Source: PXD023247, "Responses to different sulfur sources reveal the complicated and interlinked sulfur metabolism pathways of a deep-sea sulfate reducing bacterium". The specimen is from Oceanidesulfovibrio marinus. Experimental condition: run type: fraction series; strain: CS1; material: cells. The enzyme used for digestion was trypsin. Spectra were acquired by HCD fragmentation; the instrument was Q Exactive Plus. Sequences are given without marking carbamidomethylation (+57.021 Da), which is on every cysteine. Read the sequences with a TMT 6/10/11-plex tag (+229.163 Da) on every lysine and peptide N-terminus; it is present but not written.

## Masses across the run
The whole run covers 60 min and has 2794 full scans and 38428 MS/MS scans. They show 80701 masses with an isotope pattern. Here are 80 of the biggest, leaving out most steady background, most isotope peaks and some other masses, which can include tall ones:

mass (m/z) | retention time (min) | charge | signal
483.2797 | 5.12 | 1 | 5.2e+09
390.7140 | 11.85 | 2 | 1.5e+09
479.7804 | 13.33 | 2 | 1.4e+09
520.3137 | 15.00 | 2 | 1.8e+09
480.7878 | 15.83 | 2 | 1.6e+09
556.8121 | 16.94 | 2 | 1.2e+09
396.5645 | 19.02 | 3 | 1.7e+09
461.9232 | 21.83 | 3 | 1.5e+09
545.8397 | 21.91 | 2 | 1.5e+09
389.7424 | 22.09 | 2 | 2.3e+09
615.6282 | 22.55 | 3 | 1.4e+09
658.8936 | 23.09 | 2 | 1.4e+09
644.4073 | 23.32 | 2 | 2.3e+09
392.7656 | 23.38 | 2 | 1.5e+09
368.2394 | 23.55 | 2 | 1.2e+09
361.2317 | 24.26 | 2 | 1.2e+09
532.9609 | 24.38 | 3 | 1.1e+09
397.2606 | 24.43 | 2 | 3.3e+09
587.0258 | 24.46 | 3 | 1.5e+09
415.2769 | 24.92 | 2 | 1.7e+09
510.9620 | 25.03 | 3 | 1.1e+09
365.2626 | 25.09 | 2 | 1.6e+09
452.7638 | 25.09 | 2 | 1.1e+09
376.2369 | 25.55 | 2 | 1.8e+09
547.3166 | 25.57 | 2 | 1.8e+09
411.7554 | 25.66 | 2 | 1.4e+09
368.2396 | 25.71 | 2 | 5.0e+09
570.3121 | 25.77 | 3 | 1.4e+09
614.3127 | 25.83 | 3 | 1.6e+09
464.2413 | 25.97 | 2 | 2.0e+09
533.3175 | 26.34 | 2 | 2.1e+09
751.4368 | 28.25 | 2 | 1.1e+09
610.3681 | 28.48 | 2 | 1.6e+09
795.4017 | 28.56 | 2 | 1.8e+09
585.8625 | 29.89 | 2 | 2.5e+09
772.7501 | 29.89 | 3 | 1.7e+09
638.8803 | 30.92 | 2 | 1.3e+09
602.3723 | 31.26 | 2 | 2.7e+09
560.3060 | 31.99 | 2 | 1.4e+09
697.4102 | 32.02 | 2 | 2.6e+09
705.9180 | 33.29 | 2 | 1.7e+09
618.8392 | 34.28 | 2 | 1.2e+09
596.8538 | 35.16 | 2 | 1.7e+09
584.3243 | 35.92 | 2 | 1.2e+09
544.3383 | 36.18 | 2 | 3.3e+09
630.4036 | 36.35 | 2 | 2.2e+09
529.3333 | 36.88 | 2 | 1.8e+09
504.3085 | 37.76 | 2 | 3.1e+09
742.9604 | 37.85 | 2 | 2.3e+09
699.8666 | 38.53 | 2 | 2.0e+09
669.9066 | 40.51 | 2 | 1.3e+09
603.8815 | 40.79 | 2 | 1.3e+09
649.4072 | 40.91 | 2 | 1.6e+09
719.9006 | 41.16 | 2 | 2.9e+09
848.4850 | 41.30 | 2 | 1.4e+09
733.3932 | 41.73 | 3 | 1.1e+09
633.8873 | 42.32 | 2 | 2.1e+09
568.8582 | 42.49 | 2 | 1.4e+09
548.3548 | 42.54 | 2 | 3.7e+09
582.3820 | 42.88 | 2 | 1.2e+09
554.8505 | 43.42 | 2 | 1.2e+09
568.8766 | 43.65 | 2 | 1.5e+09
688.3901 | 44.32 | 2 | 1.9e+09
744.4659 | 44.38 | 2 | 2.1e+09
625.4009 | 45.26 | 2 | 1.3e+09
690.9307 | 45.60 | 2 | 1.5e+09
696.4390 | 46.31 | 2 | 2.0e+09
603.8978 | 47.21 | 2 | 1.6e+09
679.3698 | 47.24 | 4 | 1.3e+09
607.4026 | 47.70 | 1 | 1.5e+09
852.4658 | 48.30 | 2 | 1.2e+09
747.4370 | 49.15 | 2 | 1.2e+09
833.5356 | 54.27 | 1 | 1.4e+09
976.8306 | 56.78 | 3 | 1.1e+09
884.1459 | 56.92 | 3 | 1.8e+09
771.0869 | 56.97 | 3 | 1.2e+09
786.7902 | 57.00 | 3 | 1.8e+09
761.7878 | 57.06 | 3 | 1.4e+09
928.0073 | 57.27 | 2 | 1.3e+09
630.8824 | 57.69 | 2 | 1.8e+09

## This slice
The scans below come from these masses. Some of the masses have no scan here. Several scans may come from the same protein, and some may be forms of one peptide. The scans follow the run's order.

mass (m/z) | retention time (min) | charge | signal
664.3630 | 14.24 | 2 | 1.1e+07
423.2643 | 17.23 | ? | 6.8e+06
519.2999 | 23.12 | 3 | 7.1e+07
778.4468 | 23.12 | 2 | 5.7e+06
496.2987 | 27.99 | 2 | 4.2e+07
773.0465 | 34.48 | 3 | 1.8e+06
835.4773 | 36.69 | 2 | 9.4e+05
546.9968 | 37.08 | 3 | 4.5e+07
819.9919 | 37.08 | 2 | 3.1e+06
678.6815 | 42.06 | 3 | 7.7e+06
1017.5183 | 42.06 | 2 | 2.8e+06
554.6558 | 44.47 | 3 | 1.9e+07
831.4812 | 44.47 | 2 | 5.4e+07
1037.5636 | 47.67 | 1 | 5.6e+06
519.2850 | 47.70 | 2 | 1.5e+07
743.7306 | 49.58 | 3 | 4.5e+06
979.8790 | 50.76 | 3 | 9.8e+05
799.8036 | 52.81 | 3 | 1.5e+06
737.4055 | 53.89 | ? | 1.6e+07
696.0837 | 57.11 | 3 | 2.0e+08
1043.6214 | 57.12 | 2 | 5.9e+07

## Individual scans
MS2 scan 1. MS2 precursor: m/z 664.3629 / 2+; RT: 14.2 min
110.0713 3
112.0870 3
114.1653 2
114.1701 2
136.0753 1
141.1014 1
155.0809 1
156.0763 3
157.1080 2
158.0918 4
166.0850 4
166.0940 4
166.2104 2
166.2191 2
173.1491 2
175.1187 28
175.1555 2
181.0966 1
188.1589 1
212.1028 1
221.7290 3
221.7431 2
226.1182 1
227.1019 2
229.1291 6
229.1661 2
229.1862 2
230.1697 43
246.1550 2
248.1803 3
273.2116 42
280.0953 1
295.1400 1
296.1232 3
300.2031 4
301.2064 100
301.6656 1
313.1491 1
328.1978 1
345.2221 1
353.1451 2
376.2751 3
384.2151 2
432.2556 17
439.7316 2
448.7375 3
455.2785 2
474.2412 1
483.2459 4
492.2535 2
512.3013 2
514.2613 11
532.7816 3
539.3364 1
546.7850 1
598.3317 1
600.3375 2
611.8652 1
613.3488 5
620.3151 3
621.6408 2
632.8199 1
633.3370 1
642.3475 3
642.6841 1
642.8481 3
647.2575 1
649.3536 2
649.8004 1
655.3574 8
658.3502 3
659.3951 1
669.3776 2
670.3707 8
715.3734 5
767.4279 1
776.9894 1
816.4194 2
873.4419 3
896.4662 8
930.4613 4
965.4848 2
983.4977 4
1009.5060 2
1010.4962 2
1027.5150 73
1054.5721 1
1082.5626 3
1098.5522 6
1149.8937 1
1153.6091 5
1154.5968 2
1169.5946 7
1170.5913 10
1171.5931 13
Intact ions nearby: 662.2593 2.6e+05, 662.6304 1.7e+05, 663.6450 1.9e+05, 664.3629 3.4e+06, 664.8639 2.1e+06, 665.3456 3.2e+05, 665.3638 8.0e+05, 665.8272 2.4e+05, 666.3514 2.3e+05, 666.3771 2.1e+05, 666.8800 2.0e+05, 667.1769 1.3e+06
Possible sequences:
1. APGGTGPESVAR: near certain
Annotation: 112.0870 -> R-NH3 immonium; 155.0809 -> int. PG; 157.1080 -> y1-H2O; 158.0918 -> y1-NH3; 175.1187 -> y1; 212.1028 -> int. PGG; 227.1019 -> int. PE; 229.1291 -> y2-NH3; 230.1697 -> tag ion; 246.1550 -> y2; 273.2116 -> a1; 301.2064 -> b1; 313.1491 -> int. PGGT; 328.1978 -> y3-NH3; 345.2221 -> y3; 432.2556 -> y4; 455.2785 -> b3; 512.3013 -> b4; 514.2613 -> y11++; 613.3488 -> b5; 655.3574 -> precursor-H2O++; 658.3502 -> y6; 670.3707 -> b6; 715.3734 -> y7; 767.4279 -> b7; 816.4194 -> y8; 873.4419 -> y9; 896.4662 -> b8; 930.4613 -> y10; 965.4848 -> b9-H2O; 983.4977 -> b9; 1009.5060 -> y11-H2O; 1010.4962 -> y11-NH3; 1027.5150 -> y11; 1054.5721 -> a10; 1082.5626 -> b10; 1153.6091 -> b11

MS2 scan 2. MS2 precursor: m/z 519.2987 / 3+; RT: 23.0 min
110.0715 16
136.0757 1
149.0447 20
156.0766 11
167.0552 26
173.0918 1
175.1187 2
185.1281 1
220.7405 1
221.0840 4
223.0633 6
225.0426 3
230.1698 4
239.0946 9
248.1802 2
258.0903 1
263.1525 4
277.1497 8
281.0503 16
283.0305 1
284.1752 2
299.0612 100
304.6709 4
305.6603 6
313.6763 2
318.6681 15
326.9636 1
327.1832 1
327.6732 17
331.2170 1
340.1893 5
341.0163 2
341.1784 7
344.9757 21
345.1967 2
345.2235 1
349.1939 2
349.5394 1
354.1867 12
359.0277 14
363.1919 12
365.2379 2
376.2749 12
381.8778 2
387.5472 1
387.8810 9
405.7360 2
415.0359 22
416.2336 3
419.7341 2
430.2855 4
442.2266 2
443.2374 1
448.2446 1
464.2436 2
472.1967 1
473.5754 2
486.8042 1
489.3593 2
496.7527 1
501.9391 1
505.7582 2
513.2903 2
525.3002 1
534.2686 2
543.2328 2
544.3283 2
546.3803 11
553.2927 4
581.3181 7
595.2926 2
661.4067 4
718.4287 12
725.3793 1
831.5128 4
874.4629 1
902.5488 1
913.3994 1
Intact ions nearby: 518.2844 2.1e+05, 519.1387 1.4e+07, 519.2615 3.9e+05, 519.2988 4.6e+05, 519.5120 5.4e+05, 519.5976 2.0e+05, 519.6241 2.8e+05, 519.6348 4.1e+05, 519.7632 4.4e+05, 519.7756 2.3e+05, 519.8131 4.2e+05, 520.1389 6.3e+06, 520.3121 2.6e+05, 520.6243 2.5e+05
Possible sequences:
1. DAHTALGDGIK: near certain
Annotation: 110.0715 -> H immonium; 230.1698 -> tag ion; 277.1497 -> b3++; 318.6681 -> b4-H2O++; 327.6732 -> b4++; 345.1967 -> b1; 354.1867 -> b5-H2O++; 363.1919 -> b5++; 376.2749 -> y1; 416.2336 -> b2; 419.7341 -> b6++; 448.2446 -> b7++; 489.3593 -> y2; 496.7527 -> b8-H2O++; 505.7582 -> b8++; 513.2903 -> precursor-H2O+++; 525.3002 -> a3; 534.2686 -> b9++; 546.3803 -> y3; 553.2927 -> b3; 661.4067 -> y4; 718.4287 -> y5; 725.3793 -> b5; 831.5128 -> y6; 902.5488 -> y7

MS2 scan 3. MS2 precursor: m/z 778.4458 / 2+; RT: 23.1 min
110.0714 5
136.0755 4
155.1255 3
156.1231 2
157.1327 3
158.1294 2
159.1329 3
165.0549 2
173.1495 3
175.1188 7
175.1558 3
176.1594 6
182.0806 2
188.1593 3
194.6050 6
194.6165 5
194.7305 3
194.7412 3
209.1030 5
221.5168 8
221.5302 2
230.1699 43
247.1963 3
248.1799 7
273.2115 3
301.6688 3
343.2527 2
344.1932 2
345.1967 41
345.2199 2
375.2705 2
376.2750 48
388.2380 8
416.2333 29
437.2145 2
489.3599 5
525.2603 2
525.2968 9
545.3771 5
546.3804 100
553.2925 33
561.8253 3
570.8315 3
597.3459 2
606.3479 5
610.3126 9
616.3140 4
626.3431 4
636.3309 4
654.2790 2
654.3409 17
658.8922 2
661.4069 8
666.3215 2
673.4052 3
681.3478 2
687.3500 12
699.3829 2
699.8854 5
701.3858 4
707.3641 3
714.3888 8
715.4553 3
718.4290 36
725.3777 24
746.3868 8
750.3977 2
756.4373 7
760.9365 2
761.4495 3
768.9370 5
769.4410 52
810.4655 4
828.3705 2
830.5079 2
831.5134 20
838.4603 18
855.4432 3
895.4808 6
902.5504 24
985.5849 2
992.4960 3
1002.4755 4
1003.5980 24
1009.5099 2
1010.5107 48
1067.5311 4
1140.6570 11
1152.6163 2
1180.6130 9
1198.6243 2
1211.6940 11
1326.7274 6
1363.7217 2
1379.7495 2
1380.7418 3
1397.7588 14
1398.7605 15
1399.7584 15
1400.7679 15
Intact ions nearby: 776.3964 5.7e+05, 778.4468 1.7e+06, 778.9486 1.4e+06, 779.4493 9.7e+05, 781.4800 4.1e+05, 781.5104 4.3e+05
Same neutral mass as scan 2, in a different charge state and at about the same time. Shared peaks include that scan's b5, y1, y2, y3, y4, y5, y6 and y7.
Possible sequences:
1. DAHTALGDGIK: near certain
Annotation: 110.0714 -> H immonium; 209.1030 -> int. AH; 230.1699 -> tag ion; 345.1967 -> b1; 376.2750 -> y1; 388.2380 -> a2; 416.2333 -> b2; 489.3599 -> y2; 525.2603 -> b9-H2O++; 525.2968 -> a3; 546.3804 -> y3; 553.2925 -> b3; 561.8253 -> y9-H2O++; 570.8315 -> y9++; 597.3459 -> y10-H2O++; 606.3479 -> y10++; 626.3431 -> a4; 636.3309 -> b4-H2O; 654.3409 -> b4; 661.4069 -> y4; 707.3641 -> b5-H2O; 718.4290 -> y5; 725.3777 -> b5; 769.4410 -> precursor-H2O++; 810.4655 -> a6; 831.5134 -> y6; 838.4603 -> b6; 895.4808 -> b7; 902.5504 -> y7; 985.5849 -> y8-H2O; 992.4960 -> b8-H2O; 1003.5980 -> y8; 1010.5107 -> b8; 1067.5311 -> b9; 1140.6570 -> y9; 1152.6163 -> a10; 1180.6130 -> b10; 1211.6940 -> y10

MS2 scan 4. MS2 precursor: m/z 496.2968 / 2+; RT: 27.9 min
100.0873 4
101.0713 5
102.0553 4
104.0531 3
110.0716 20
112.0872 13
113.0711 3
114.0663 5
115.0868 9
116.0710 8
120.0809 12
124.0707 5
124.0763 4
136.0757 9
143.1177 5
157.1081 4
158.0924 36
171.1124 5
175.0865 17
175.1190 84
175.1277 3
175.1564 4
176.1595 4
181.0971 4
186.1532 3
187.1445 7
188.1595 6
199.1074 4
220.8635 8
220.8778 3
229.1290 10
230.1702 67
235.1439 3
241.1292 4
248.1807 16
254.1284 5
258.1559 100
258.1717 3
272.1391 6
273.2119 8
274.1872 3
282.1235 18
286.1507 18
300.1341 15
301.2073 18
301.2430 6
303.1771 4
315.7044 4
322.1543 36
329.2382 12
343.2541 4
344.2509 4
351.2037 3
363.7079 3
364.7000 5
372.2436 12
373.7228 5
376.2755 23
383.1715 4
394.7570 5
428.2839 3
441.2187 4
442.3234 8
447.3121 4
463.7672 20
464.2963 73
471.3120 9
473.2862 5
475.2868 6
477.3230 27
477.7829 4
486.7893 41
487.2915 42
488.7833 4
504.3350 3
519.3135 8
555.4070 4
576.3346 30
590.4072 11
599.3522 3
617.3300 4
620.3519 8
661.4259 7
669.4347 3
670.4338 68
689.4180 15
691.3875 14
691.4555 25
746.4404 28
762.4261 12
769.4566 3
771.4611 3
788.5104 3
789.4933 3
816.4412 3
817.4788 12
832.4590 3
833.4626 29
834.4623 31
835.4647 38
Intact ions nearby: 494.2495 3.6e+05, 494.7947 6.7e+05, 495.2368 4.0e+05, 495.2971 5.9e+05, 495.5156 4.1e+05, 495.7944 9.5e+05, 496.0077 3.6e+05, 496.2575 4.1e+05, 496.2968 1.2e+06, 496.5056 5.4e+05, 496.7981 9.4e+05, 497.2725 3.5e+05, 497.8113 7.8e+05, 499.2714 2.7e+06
Possible sequences:
1. AAFGLGAR: near certain
Annotation: 112.0872 -> R-NH3 immonium; 120.0809 -> F immonium; 157.1081 -> y1-H2O; 158.0924 -> y1-NH3; 175.1190 -> y1; 229.1290 -> y2-NH3; 230.1702 -> tag ion; 273.2119 -> a1; 286.1507 -> y3-NH3; 301.2073 -> b1; 303.1771 -> y3; 344.2509 -> a2; 372.2436 -> b2; 473.2862 -> y5; 487.2915 -> precursor-H2O++; 519.3135 -> b3; 576.3346 -> b4; 620.3519 -> y6; 661.4259 -> a5; 689.4180 -> b5; 691.3875 -> y7; 746.4404 -> b6; 817.4788 -> b7

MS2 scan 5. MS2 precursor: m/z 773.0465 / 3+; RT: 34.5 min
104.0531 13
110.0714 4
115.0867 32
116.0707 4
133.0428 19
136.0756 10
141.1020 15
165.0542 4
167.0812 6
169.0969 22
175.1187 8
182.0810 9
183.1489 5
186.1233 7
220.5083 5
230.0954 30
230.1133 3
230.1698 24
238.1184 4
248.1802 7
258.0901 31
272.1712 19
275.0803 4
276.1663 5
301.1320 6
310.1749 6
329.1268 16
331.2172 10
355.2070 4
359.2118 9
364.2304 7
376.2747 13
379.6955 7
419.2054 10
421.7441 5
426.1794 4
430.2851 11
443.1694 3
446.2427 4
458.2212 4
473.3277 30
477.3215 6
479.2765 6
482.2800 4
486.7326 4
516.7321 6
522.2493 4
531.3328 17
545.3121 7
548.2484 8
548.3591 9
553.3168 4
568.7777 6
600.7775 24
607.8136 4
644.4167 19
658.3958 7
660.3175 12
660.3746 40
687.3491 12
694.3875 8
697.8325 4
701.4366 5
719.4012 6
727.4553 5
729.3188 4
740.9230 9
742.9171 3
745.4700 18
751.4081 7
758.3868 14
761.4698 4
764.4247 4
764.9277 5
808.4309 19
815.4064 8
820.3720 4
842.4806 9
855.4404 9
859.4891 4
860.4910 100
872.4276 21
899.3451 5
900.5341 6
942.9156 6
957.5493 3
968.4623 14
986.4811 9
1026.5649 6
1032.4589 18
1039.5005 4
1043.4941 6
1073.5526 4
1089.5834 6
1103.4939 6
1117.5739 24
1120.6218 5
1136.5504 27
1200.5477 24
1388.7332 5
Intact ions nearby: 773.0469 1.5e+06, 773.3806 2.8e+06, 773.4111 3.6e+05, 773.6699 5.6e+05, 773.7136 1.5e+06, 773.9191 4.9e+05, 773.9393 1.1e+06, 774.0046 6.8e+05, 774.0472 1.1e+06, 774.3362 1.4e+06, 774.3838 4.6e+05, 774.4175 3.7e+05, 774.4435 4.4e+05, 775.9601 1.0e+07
Possible sequences:
1. TVTLTDPCPACGGPIEM[Oxidation]PR: near certain
Annotation: 104.0531 -> M immonium; 133.0428 -> C(cam) immonium; 175.1187 -> y1; 230.1698 -> tag ion; 272.1712 -> y2; 275.0803 -> int. CGG; 329.1268 -> int. CPA; 331.2172 -> b1; 355.2070 -> y3-CH4SO; 379.6955 -> y6++; 419.2054 -> y3; 426.1794 -> int. PCPA; 430.2851 -> b2; 443.1694 -> int. PACGG; 516.7321 -> y9++; 531.3328 -> b3; 548.2484 -> y4; 568.7777 -> y11-CH4SO++; 600.7775 -> y11++; 644.4167 -> b4; 694.3875 -> y6-CH4SO; 727.4553 -> b5-H2O; 729.3188 -> y13++; 745.4700 -> b5; 751.4081 -> y7-CH4SO; 758.3868 -> y6; 808.4309 -> y8-CH4SO; 815.4064 -> y7; 842.4806 -> b6-H2O; 860.4910 -> b6; 872.4276 -> y8; 957.5493 -> b7; 968.4623 -> y9-CH4SO; 1032.4589 -> y9; 1039.5005 -> y10-CH4SO; 1089.5834 -> a8; 1103.4939 -> y10; 1117.5739 -> b8; 1136.5504 -> y11-CH4SO; 1200.5477 -> y11

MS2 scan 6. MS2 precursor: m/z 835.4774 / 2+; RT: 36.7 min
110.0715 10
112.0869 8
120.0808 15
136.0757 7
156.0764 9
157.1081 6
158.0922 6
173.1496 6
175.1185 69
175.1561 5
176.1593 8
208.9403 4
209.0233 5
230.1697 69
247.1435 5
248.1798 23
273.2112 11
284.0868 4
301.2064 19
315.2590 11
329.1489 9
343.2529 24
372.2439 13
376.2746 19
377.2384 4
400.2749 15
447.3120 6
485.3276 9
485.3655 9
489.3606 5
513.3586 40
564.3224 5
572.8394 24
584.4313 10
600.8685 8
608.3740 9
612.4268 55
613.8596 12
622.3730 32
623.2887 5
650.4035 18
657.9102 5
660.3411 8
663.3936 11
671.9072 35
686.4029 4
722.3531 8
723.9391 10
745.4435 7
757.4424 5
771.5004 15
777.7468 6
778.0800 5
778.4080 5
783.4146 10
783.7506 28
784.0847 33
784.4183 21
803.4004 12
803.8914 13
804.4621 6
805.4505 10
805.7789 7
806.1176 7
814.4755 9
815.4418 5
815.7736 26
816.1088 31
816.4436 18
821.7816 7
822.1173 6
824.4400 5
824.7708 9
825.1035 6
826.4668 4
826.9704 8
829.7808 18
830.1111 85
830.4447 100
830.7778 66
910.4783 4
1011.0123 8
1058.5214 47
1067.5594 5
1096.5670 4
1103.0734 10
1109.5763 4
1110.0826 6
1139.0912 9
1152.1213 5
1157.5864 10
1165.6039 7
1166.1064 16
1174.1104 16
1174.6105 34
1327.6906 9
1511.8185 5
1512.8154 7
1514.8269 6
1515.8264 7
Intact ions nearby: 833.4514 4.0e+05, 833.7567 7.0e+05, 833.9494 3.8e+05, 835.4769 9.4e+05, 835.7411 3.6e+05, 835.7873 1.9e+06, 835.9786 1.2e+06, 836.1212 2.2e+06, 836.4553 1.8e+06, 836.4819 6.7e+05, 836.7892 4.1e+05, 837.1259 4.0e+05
Possible sequences:
1. LGLVPTAESVQGNR: likely
Annotation: 112.0869 -> R-NH3 immonium; 157.1081 -> y1-H2O; 158.0922 -> y1-NH3; 175.1185 -> y1; 230.1697 -> tag ion; 315.2590 -> a1; 343.2529 -> b1; 400.2749 -> b2; 485.3655 -> a3; 513.3586 -> b3; 584.4313 -> a4; 612.4268 -> b4; 660.3411 -> y6; 826.4668 -> precursor-H2O++; 826.9704 -> precursor-H2O++ 13C; 1058.5214 -> y10; 1157.5864 -> y11; 1327.6906 -> y13

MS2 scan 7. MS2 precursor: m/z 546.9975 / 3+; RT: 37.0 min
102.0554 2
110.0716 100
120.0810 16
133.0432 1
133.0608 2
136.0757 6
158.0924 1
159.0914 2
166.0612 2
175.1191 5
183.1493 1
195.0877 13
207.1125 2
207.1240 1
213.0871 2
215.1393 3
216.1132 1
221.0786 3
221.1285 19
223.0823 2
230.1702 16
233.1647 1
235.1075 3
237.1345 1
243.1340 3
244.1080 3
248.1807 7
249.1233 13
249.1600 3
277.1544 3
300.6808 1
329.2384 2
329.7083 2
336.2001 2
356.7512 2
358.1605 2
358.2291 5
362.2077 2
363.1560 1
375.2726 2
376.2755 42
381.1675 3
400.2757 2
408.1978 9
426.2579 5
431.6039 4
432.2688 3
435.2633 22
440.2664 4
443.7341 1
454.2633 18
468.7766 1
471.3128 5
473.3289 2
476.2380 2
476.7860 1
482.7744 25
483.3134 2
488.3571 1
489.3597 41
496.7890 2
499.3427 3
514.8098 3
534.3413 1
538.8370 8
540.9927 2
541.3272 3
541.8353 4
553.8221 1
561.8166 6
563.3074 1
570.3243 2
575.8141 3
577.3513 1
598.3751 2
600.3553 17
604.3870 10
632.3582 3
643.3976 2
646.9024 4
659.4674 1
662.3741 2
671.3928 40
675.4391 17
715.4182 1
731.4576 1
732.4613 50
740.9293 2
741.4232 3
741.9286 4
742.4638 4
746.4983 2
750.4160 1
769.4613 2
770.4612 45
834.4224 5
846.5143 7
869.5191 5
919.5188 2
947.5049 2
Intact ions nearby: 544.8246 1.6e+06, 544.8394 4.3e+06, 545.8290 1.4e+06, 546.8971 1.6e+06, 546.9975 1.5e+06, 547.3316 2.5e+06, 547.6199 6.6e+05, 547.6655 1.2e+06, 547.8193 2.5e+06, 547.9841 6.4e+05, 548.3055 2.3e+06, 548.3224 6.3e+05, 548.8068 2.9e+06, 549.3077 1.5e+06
Possible sequences:
1. QLEAVHGWLK: near certain
Annotation: 102.0554 -> E immonium; 110.0716 -> H immonium; 159.0914 -> W immonium; 195.0877 -> int. HG; 215.1393 -> int. LE-CO; 216.1132 -> int. GW-CO; 230.1702 -> tag ion; 237.1345 -> int. VH; 243.1340 -> int. LE; 244.1080 -> int. GW; 329.7083 -> y3-NH3++; 358.2291 -> b1; 376.2755 -> y1; 381.1675 -> int. HGW; 435.2633 -> y5++; 454.2633 -> b6++; 471.3128 -> b2; 482.7744 -> b7++; 489.3597 -> y2; 540.9927 -> precursor-H2O+++; 541.3272 -> precursor-H2O+++ 13C; 575.8141 -> b8++; 600.3553 -> b3; 632.3582 -> b9++; 643.3976 -> a4; 671.3928 -> b4; 675.4391 -> y3; 732.4613 -> y4; 742.4638 -> a5; 770.4612 -> b5; 869.5191 -> y5

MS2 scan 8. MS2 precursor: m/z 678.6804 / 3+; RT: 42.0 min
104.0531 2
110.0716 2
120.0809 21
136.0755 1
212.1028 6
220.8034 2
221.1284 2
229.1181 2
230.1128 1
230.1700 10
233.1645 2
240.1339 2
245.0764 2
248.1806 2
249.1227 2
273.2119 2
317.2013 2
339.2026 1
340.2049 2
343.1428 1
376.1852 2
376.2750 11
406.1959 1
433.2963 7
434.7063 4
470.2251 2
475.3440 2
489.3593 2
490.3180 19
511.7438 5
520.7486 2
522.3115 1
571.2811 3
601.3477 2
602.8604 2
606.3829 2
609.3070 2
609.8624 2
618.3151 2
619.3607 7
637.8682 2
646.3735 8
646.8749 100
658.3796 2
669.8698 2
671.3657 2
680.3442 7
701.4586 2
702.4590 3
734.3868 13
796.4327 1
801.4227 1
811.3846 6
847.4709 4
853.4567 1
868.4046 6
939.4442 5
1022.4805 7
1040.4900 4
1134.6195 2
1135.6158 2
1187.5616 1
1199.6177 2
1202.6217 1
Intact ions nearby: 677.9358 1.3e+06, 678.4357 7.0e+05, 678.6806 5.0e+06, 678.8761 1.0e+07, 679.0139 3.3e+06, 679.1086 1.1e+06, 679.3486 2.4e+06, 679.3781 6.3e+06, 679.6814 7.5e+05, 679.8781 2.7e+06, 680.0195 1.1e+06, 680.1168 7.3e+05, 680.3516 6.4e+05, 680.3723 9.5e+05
Possible sequences:
1. YSEAMGATFLDEGGK: near certain
Annotation: 104.0531 -> M immonium; 120.0809 -> F immonium; 136.0755 -> Y immonium; 212.1028 -> int. GAT-H2O; 230.1128 -> int. GAT; 230.1700 -> tag ion; 376.1852 -> int. FLD; 376.2750 -> y1; 433.2963 -> y2; 490.3180 -> y3; 601.3477 -> y4-H2O; 609.3070 -> b3; 619.3607 -> y4; 680.3442 -> b4; 734.3868 -> y5; 811.3846 -> b5; 847.4709 -> y6; 868.4046 -> b6; 939.4442 -> b7; 1022.4805 -> b8-H2O; 1040.4900 -> b8; 1187.5616 -> b9

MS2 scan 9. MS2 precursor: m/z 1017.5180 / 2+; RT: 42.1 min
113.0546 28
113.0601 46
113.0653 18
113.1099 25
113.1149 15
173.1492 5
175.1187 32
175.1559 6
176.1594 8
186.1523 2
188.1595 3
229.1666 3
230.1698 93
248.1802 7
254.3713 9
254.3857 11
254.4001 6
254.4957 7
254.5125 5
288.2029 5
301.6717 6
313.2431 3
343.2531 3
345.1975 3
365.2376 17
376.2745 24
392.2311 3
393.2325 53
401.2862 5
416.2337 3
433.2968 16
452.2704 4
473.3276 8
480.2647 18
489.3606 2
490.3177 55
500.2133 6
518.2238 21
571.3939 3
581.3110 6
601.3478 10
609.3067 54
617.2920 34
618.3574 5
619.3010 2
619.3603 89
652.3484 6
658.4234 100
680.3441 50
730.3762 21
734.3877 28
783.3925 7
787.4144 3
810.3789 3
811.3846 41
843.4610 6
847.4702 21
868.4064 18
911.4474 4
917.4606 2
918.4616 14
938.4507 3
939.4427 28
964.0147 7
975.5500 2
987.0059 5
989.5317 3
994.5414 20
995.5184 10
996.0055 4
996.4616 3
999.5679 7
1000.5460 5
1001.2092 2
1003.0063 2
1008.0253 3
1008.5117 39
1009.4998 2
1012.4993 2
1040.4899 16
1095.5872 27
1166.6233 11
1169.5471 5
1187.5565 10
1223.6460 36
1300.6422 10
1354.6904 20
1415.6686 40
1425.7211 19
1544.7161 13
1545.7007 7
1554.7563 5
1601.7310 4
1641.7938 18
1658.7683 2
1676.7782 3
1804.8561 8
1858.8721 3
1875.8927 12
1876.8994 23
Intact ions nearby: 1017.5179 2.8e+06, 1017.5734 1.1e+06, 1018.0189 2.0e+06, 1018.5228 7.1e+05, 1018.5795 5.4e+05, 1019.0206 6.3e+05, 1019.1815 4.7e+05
Same neutral mass as scan 8, at another charge and at about the same time. Shared peaks include scan 8's b8, b9, y1, y2, y3, y4, y5 and y6.
Possible sequences:
1. YSEAMGATFLDEGGK: near certain
Annotation: 230.1698 -> tag ion; 365.2376 -> a1; 376.2745 -> y1; 393.2325 -> b1; 433.2968 -> y2; 452.2704 -> a2; 480.2647 -> b2; 490.3177 -> y3; 581.3110 -> a3; 601.3478 -> y4-H2O; 609.3067 -> b3; 619.3603 -> y4; 652.3484 -> a4; 680.3441 -> b4; 734.3877 -> y5; 783.3925 -> a5; 811.3846 -> b5; 847.4702 -> y6; 868.4064 -> b6; 911.4474 -> a7; 939.4427 -> b7; 994.5414 -> y7; 1008.5117 -> precursor-H2O++; 1012.4993 -> a8; 1040.4899 -> b8; 1095.5872 -> y8; 1166.6233 -> y9; 1169.5471 -> b9-H2O; 1187.5565 -> b9; 1223.6460 -> y10; 1300.6422 -> b10; 1354.6904 -> y11; 1415.6686 -> b11; 1425.7211 -> y12; 1544.7161 -> b12; 1554.7563 -> y13; 1601.7310 -> b13; 1641.7938 -> y14; 1658.7683 -> b14

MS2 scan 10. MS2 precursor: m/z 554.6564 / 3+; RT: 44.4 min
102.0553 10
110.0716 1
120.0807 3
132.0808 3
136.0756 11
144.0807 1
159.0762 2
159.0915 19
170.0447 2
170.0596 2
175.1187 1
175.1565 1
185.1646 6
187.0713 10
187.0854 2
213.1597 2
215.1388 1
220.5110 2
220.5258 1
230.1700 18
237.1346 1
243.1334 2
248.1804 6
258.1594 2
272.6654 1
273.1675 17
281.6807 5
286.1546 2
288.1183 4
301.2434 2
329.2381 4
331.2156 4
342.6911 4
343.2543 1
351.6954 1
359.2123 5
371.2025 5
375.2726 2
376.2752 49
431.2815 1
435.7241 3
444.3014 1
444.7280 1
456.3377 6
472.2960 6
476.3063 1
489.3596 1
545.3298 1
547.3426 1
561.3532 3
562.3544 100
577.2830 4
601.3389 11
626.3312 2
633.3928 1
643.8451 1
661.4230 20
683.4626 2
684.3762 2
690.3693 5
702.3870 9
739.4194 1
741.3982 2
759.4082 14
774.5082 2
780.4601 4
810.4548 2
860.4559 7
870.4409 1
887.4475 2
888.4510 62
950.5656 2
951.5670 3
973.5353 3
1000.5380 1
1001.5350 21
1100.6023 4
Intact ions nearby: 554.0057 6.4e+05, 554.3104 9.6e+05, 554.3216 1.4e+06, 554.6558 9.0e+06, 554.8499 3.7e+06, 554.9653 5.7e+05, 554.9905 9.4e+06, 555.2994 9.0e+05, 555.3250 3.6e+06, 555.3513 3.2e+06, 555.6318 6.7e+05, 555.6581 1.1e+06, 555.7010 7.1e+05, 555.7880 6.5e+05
Possible sequences:
1. EIETGELVWK: near certain
Annotation: 102.0553 -> E immonium; 159.0762 -> int. TG; 159.0915 -> W immonium; 185.1646 -> int. LV-CO; 187.0713 -> int. GE; 213.1597 -> int. LV; 215.1388 -> int. IE-CO; 230.1700 -> tag ion; 243.1334 -> int. IE; 258.1594 -> int. VW-CO; 273.1675 -> y2-NH3++; 281.6807 -> y2++; 286.1546 -> int. VW; 288.1183 -> int. ETG; 331.2156 -> y3++; 359.2123 -> b1; 376.2752 -> y1; 444.3014 -> a2; 472.2960 -> b2; 545.3298 -> y2-NH3; 562.3544 -> y2; 601.3389 -> b3; 661.4230 -> y3; 684.3762 -> b4-H2O; 702.3870 -> b4; 741.3982 -> b5-H2O; 759.4082 -> b5; 774.5082 -> y4; 860.4559 -> a6; 870.4409 -> b6-H2O; 888.4510 -> b6; 973.5353 -> a7; 1001.5350 -> b7; 1100.6023 -> b8

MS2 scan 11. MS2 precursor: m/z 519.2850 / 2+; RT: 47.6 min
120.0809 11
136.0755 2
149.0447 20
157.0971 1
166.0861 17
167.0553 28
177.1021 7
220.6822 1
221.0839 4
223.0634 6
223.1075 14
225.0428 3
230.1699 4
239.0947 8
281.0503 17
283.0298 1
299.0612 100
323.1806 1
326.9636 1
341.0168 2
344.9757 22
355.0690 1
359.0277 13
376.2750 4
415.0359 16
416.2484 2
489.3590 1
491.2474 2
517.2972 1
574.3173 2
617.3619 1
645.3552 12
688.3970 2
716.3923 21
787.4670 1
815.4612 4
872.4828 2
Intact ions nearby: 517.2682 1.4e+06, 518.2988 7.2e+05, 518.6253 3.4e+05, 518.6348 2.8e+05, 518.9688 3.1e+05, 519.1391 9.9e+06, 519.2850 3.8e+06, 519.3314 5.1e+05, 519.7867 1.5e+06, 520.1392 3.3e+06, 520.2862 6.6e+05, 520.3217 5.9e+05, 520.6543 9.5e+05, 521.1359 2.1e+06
Possible sequences:
1. WTGAAVGF: near certain
Annotation: 120.0809 -> F immonium; 166.0861 -> y1; 223.1075 -> y2; 230.1699 -> tag ion; 416.2484 -> b1; 517.2972 -> b2; 574.3173 -> b3; 617.3619 -> a4; 645.3552 -> b4; 688.3970 -> a5; 716.3923 -> b5; 787.4670 -> a6; 815.4612 -> b6; 872.4828 -> b7

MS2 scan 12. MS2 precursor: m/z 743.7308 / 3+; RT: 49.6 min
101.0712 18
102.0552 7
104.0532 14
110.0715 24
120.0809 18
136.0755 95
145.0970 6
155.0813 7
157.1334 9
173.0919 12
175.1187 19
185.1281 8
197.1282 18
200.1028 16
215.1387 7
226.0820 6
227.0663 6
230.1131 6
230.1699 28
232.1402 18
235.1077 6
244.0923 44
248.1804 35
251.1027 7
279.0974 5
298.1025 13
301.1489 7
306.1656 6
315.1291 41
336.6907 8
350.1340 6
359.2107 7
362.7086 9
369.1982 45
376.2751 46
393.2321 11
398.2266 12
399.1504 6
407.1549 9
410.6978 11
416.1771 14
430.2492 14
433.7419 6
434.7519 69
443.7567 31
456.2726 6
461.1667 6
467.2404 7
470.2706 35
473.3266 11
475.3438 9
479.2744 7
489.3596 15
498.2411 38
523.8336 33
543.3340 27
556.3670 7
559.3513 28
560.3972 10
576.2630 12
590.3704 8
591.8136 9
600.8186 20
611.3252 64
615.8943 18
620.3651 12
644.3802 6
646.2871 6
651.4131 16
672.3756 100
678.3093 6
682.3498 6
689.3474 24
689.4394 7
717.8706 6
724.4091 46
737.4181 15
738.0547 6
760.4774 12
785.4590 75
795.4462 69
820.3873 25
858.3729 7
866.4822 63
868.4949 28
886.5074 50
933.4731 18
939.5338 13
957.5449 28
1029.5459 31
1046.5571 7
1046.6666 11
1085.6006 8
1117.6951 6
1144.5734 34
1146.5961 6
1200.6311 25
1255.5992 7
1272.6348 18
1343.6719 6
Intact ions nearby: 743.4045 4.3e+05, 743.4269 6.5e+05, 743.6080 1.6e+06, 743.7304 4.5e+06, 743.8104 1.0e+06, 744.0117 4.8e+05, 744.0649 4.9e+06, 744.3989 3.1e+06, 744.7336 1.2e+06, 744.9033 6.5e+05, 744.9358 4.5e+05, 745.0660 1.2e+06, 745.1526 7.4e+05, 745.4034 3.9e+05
Possible sequences:
1. EALELTAQDYAAILEHGR: near certain
Annotation: 101.0712 -> Q immonium; 102.0552 -> E immonium; 110.0715 -> H immonium; 136.0755 -> Y immonium; 145.0970 -> int. TA-CO; 155.0813 -> int. TA-H2O; 157.1334 -> int. AL-CO; 173.0919 -> int. TA; 175.1187 -> y1; 185.1281 -> int. AL; 197.1282 -> int. LT-H2O; 200.1028 -> int. AQ; 215.1387 -> int. LT; 230.1699 -> tag ion; 232.1402 -> y2; 235.1077 -> int. YA; 244.0923 -> int. QD; 251.1027 -> int. DY-CO; 279.0974 -> int. DY; 301.1489 -> int. TAQ; 306.1656 -> y5++; 315.1291 -> int. AQD; 350.1340 -> int. DYA; 359.2107 -> b1; 362.7086 -> y6++; 369.1982 -> y3; 398.2266 -> y7++; 407.1549 -> int. QDY; 416.1771 -> int. TAQD; 430.2492 -> b2; 433.7419 -> y8++; 498.2411 -> y4; 543.3340 -> b3; 611.3252 -> y5; 644.3802 -> a4; 672.3756 -> b4; 724.4091 -> y6; 738.0547 -> precursor-NH3+++; 785.4590 -> b5; 795.4462 -> y7; 866.4822 -> y8; 868.4949 -> b6-H2O; 886.5074 -> b6; 939.5338 -> b7-H2O; 957.5449 -> b7; 1029.5459 -> y9; 1085.6006 -> b8; 1144.5734 -> y10; 1200.6311 -> b9; 1255.5992 -> y11-NH3; 1272.6348 -> y11; 1343.6719 -> y12

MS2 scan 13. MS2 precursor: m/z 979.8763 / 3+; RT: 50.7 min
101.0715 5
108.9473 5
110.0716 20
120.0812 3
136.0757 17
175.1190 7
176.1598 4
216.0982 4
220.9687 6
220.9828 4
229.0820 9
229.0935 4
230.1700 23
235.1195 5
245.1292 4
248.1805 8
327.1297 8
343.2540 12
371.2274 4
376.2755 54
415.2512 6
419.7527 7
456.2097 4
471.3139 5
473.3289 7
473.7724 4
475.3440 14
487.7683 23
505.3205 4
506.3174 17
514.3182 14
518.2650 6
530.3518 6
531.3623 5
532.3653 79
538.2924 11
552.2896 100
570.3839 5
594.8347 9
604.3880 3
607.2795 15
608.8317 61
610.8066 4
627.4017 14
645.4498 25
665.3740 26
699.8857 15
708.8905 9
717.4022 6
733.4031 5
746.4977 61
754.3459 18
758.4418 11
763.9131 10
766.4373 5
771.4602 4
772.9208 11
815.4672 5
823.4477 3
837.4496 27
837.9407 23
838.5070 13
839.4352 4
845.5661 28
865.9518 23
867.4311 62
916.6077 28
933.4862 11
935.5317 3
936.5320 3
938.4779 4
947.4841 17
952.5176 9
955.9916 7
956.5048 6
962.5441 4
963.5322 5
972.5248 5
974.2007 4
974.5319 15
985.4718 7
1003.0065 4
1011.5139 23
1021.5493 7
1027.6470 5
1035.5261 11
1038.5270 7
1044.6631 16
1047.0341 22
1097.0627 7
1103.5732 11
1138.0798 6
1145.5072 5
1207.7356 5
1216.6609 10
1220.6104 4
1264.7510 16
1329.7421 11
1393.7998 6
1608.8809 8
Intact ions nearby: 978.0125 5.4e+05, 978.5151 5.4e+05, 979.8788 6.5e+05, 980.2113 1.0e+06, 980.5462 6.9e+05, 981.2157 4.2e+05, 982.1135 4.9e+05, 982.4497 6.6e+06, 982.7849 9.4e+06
Possible sequences:
1. LYPYAHEILSQEGYQAVTLGVK: near certain
Annotation: 101.0715 -> Q immonium; 110.0716 -> H immonium; 136.0757 -> Y immonium; 216.0982 -> int. SQ; 230.1700 -> tag ion; 343.2540 -> b1; 371.2274 -> int. VTLG; 376.2755 -> y1; 475.3440 -> y2; 487.7683 -> b6++; 506.3174 -> b2; 514.3182 -> y8-NH3++; 532.3653 -> y3; 552.2896 -> b7++; 608.8317 -> b8++; 645.4498 -> y4; 665.3740 -> b9++; 699.8857 -> b10-H2O++; 708.8905 -> b10++; 746.4977 -> y5; 763.9131 -> b11-H2O++; 766.4373 -> b4; 772.9208 -> b11++; 845.5661 -> y6; 865.9518 -> b13++; 916.6077 -> y7; 938.4779 -> b14-H2O++; 947.4841 -> b14++; 974.2007 -> precursor-NH3+++; 974.5319 -> b6; 1003.0065 -> b15-NH3++; 1011.5139 -> b15++; 1038.5270 -> b16-NH3++; 1044.6631 -> y8; 1047.0341 -> b16++; 1103.5732 -> b7; 1138.0798 -> b18-H2O++; 1207.7356 -> y9; 1216.6609 -> b8; 1264.7510 -> y10; 1329.7421 -> b9; 1393.7998 -> y11; 1608.8809 -> y13

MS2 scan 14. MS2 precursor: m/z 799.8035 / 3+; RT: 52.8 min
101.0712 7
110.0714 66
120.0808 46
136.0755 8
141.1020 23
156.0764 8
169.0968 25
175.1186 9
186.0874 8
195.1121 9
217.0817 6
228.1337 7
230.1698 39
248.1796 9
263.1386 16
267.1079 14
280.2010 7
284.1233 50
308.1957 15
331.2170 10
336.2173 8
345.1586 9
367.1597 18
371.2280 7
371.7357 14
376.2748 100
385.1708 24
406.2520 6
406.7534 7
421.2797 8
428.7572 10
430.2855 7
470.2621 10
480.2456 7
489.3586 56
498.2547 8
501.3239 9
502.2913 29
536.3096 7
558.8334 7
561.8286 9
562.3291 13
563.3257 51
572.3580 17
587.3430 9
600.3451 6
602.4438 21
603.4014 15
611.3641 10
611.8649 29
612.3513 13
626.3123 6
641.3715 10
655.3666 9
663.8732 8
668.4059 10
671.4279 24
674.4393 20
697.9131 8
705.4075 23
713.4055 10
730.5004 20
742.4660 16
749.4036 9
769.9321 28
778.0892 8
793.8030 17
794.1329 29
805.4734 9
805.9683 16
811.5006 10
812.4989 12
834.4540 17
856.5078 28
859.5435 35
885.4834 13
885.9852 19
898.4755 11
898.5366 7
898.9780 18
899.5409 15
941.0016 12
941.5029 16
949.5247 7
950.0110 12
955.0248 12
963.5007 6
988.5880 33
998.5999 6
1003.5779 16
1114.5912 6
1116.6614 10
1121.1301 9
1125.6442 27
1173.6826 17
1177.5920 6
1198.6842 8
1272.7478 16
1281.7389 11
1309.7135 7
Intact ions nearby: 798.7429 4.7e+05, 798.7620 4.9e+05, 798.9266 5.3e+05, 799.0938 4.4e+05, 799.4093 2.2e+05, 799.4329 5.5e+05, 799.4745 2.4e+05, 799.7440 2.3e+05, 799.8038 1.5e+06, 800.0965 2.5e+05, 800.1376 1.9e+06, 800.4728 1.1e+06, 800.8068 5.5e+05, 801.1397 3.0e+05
Possible sequences:
1. TVAAVANFLGVHEEQILK: near certain
Annotation: 101.0712 -> Q immonium; 110.0714 -> H immonium; 120.0808 -> F immonium; 186.0874 -> int. AN; 230.1698 -> tag ion; 267.1079 -> int. HE; 331.2170 -> b1; 376.2748 -> y1; 430.2855 -> b2; 489.3586 -> y2; 501.3239 -> b3; 563.3257 -> y7++; 572.3580 -> b4; 602.4438 -> y3; 641.3715 -> y9++; 671.4279 -> b5; 697.9131 -> y10++; 705.4075 -> b12++; 730.5004 -> y4; 742.4660 -> b6; 769.9321 -> b13++; 793.8030 -> precursor-H2O+++; 794.1329 -> precursor-NH3+++; 834.4540 -> b14++; 856.5078 -> b7; 859.5435 -> y5; 898.4755 -> b15++; 898.9780 -> b15++ 13C; 955.0248 -> b16++; 988.5880 -> y6; 1003.5779 -> b8; 1116.6614 -> b9; 1125.6442 -> y7; 1173.6826 -> b10; 1272.7478 -> b11; 1281.7389 -> y9

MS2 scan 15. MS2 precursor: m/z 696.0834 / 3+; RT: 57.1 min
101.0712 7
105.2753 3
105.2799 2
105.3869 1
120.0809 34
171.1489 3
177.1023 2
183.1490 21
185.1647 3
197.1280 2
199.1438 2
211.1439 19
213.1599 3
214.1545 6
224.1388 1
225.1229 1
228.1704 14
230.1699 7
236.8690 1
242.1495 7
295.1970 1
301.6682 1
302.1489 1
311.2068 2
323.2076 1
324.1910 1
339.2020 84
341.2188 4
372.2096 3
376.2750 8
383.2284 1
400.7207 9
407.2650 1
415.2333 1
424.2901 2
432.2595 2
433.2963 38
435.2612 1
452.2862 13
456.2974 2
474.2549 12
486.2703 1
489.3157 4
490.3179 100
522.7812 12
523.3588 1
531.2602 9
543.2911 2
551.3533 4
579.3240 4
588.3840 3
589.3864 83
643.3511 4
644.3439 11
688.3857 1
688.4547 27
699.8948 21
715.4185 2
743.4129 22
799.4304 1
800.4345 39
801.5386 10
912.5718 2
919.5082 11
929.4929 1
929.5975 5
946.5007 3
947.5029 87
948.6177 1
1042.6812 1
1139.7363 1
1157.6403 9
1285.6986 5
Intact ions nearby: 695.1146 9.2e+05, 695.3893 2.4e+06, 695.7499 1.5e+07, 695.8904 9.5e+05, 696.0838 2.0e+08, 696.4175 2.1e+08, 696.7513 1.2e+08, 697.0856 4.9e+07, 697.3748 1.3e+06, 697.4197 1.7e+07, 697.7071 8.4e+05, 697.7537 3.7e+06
Possible sequences:
1. DADLVGFPIQLVVGGK: near certain
Annotation: 101.0712 -> Q immonium; 120.0809 -> F immonium; 171.1489 -> int. VV-CO; 183.1490 -> int. PI-CO; 185.1647 -> int. LV-CO; 199.1438 -> int. VV; 211.1439 -> int. PI; 213.1599 -> int. LV; 214.1545 -> int. IQ-CO; 230.1699 -> tag ion; 242.1495 -> int. IQ; 295.1970 -> y4++; 302.1489 -> int. GFP; 339.2020 -> int. PIQ; 341.2188 -> int. QLV; 376.2750 -> y1; 415.2333 -> int. GFPI; 433.2963 -> y2; 452.2862 -> int. PIQL; 486.2703 -> int. FPIQ; 490.3179 -> y3; 531.2602 -> b3; 551.3533 -> int. PIQLV; 589.3864 -> y4; 644.3439 -> b4; 688.4547 -> y5; 715.4185 -> a5; 743.4129 -> b5; 800.4345 -> b6; 801.5386 -> y6; 912.5718 -> y7-NH3; 919.5082 -> a7; 929.4929 -> b7-H2O; 929.5975 -> y7; 947.5029 -> b7; 1042.6812 -> y8; 1139.7363 -> y9; 1157.6403 -> b9; 1285.6986 -> b10

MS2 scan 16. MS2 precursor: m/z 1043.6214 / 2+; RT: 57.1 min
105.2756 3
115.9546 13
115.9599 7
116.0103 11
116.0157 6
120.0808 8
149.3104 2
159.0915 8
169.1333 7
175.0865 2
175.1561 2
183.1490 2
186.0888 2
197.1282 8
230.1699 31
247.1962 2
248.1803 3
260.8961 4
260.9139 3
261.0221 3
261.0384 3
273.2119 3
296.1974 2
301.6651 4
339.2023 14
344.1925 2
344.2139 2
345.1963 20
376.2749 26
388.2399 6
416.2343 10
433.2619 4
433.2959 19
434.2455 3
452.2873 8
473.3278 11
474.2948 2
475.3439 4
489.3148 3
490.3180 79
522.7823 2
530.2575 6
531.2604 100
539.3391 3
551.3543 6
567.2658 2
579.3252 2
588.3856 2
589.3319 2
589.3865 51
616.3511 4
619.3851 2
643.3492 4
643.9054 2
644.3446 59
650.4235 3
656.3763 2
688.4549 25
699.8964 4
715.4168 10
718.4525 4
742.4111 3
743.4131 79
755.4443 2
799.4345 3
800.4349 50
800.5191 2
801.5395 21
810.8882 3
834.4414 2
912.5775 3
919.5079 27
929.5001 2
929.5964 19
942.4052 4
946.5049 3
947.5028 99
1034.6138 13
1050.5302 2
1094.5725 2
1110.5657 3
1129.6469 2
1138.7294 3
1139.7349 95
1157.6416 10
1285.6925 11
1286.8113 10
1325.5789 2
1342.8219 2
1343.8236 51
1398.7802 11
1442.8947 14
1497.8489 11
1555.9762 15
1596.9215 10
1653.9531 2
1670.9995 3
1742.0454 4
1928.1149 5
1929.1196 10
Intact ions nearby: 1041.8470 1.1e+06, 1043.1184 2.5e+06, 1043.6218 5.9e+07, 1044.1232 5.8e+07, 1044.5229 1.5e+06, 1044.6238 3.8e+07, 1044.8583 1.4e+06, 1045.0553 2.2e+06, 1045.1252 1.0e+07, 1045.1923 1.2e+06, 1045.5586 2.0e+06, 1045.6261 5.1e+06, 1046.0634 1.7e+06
Same neutral mass as scan 15, at another charge and at about the same time. Shared peaks include scan 15's y1, y2, y3, y4, y5, y6, y7 and y9.
Possible sequences:
1. DADLVGFPIQLVVGGK: near certain
Annotation: 120.0808 -> F immonium; 230.1699 -> tag ion; 339.2023 -> int. PIQ; 345.1963 -> b1; 376.2749 -> y1; 388.2399 -> a2; 416.2343 -> b2; 433.2959 -> y2; 452.2873 -> int. PIQL; 490.3180 -> y3; 531.2604 -> b3; 551.3543 -> int. PIQLV; 589.3865 -> y4; 616.3511 -> a4; 643.9054 -> y10++; 644.3446 -> b4; 650.4235 -> int. PIQLVV; 688.4549 -> y5; 715.4168 -> a5; 743.4131 -> b5; 800.4349 -> b6; 801.5395 -> y6; 912.5775 -> y7-NH3; 919.5079 -> a7; 929.5001 -> b7-H2O; 929.5964 -> y7; 947.5028 -> b7; 1034.6138 -> precursor-H2O++; 1129.6469 -> a9; 1139.7349 -> y9; 1157.6416 -> b9; 1285.6925 -> b10; 1286.8113 -> y10; 1343.8236 -> y11; 1398.7802 -> b11; 1442.8947 -> y12; 1497.8489 -> b12; 1555.9762 -> y13; 1596.9215 -> b13; 1653.9531 -> b14; 1670.9995 -> y14; 1742.0454 -> y15

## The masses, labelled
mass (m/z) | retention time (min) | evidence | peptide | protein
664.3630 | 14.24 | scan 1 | APGGTGPESVAR | argH
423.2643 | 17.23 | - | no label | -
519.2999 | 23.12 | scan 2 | DAHTALGDGIK | N-acetylneuraminate synthase (A0A6P1ZDG4)
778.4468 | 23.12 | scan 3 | DAHTALGDGIK | N-acetylneuraminate synthase (A0A6P1ZDG4)
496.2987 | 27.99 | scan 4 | AAFGLGAR | N-acetylneuraminate synthase (A0A6P1ZDG4)
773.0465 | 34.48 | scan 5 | TVTLTDPCPACGGPIEM[Oxidation]PR | proS
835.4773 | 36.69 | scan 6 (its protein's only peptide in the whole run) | LGLVPTAESVQGNR (uncertain) | cheD, if the peptide is right (rests on one peptide)
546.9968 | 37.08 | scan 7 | QLEAVHGWLK | argH
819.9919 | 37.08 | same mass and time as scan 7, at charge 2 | QLEAVHGWLK | argH
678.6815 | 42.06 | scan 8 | YSEAMGATFLDEGGK | proS
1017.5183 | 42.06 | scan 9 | YSEAMGATFLDEGGK | proS
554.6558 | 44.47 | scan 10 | EIETGELVWK | argH
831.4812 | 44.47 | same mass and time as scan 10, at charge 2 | EIETGELVWK | argH
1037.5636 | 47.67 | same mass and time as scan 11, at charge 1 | WTGAAVGF | proS
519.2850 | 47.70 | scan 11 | WTGAAVGF | proS
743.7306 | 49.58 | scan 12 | EALELTAQDYAAILEHGR | N-acetylneuraminate synthase (A0A6P1ZDG4)
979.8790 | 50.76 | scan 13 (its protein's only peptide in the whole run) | LYPYAHEILSQEGYQAVTLGVK | Uncharacterized protein (A0ABX6NJX2) (rests on one peptide)
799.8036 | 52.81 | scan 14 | TVAAVANFLGVHEEQILK | proS
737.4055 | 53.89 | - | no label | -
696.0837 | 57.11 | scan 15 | DADLVGFPIQLVVGGK | proS
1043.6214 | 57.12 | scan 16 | DADLVGFPIQLVVGGK | proS

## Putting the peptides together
- Scans 1, 7 and 10: 3 peptides of Argininosuccinate lyase (argH, A0ABX6NEH3). These scans cover residues 73-82 and 440-461 of its 464 residues.
- Scans 2, 3, 4 and 12: 3 peptides of N-acetylneuraminate synthase (DQK91_17495, A0A6P1ZDG4). These scans cover residues 85-102, 225-232 and 267-277 of its 356 residues.
- Scans 5, 8, 9, 11, 14, 15 and 16: 5 peptides of Proline--tRNA ligase (proS, A0A6P1ZGF5). These scans cover residues 263-280, 326-333, 387-405, 419-433 and 519-534 of its 576 residues.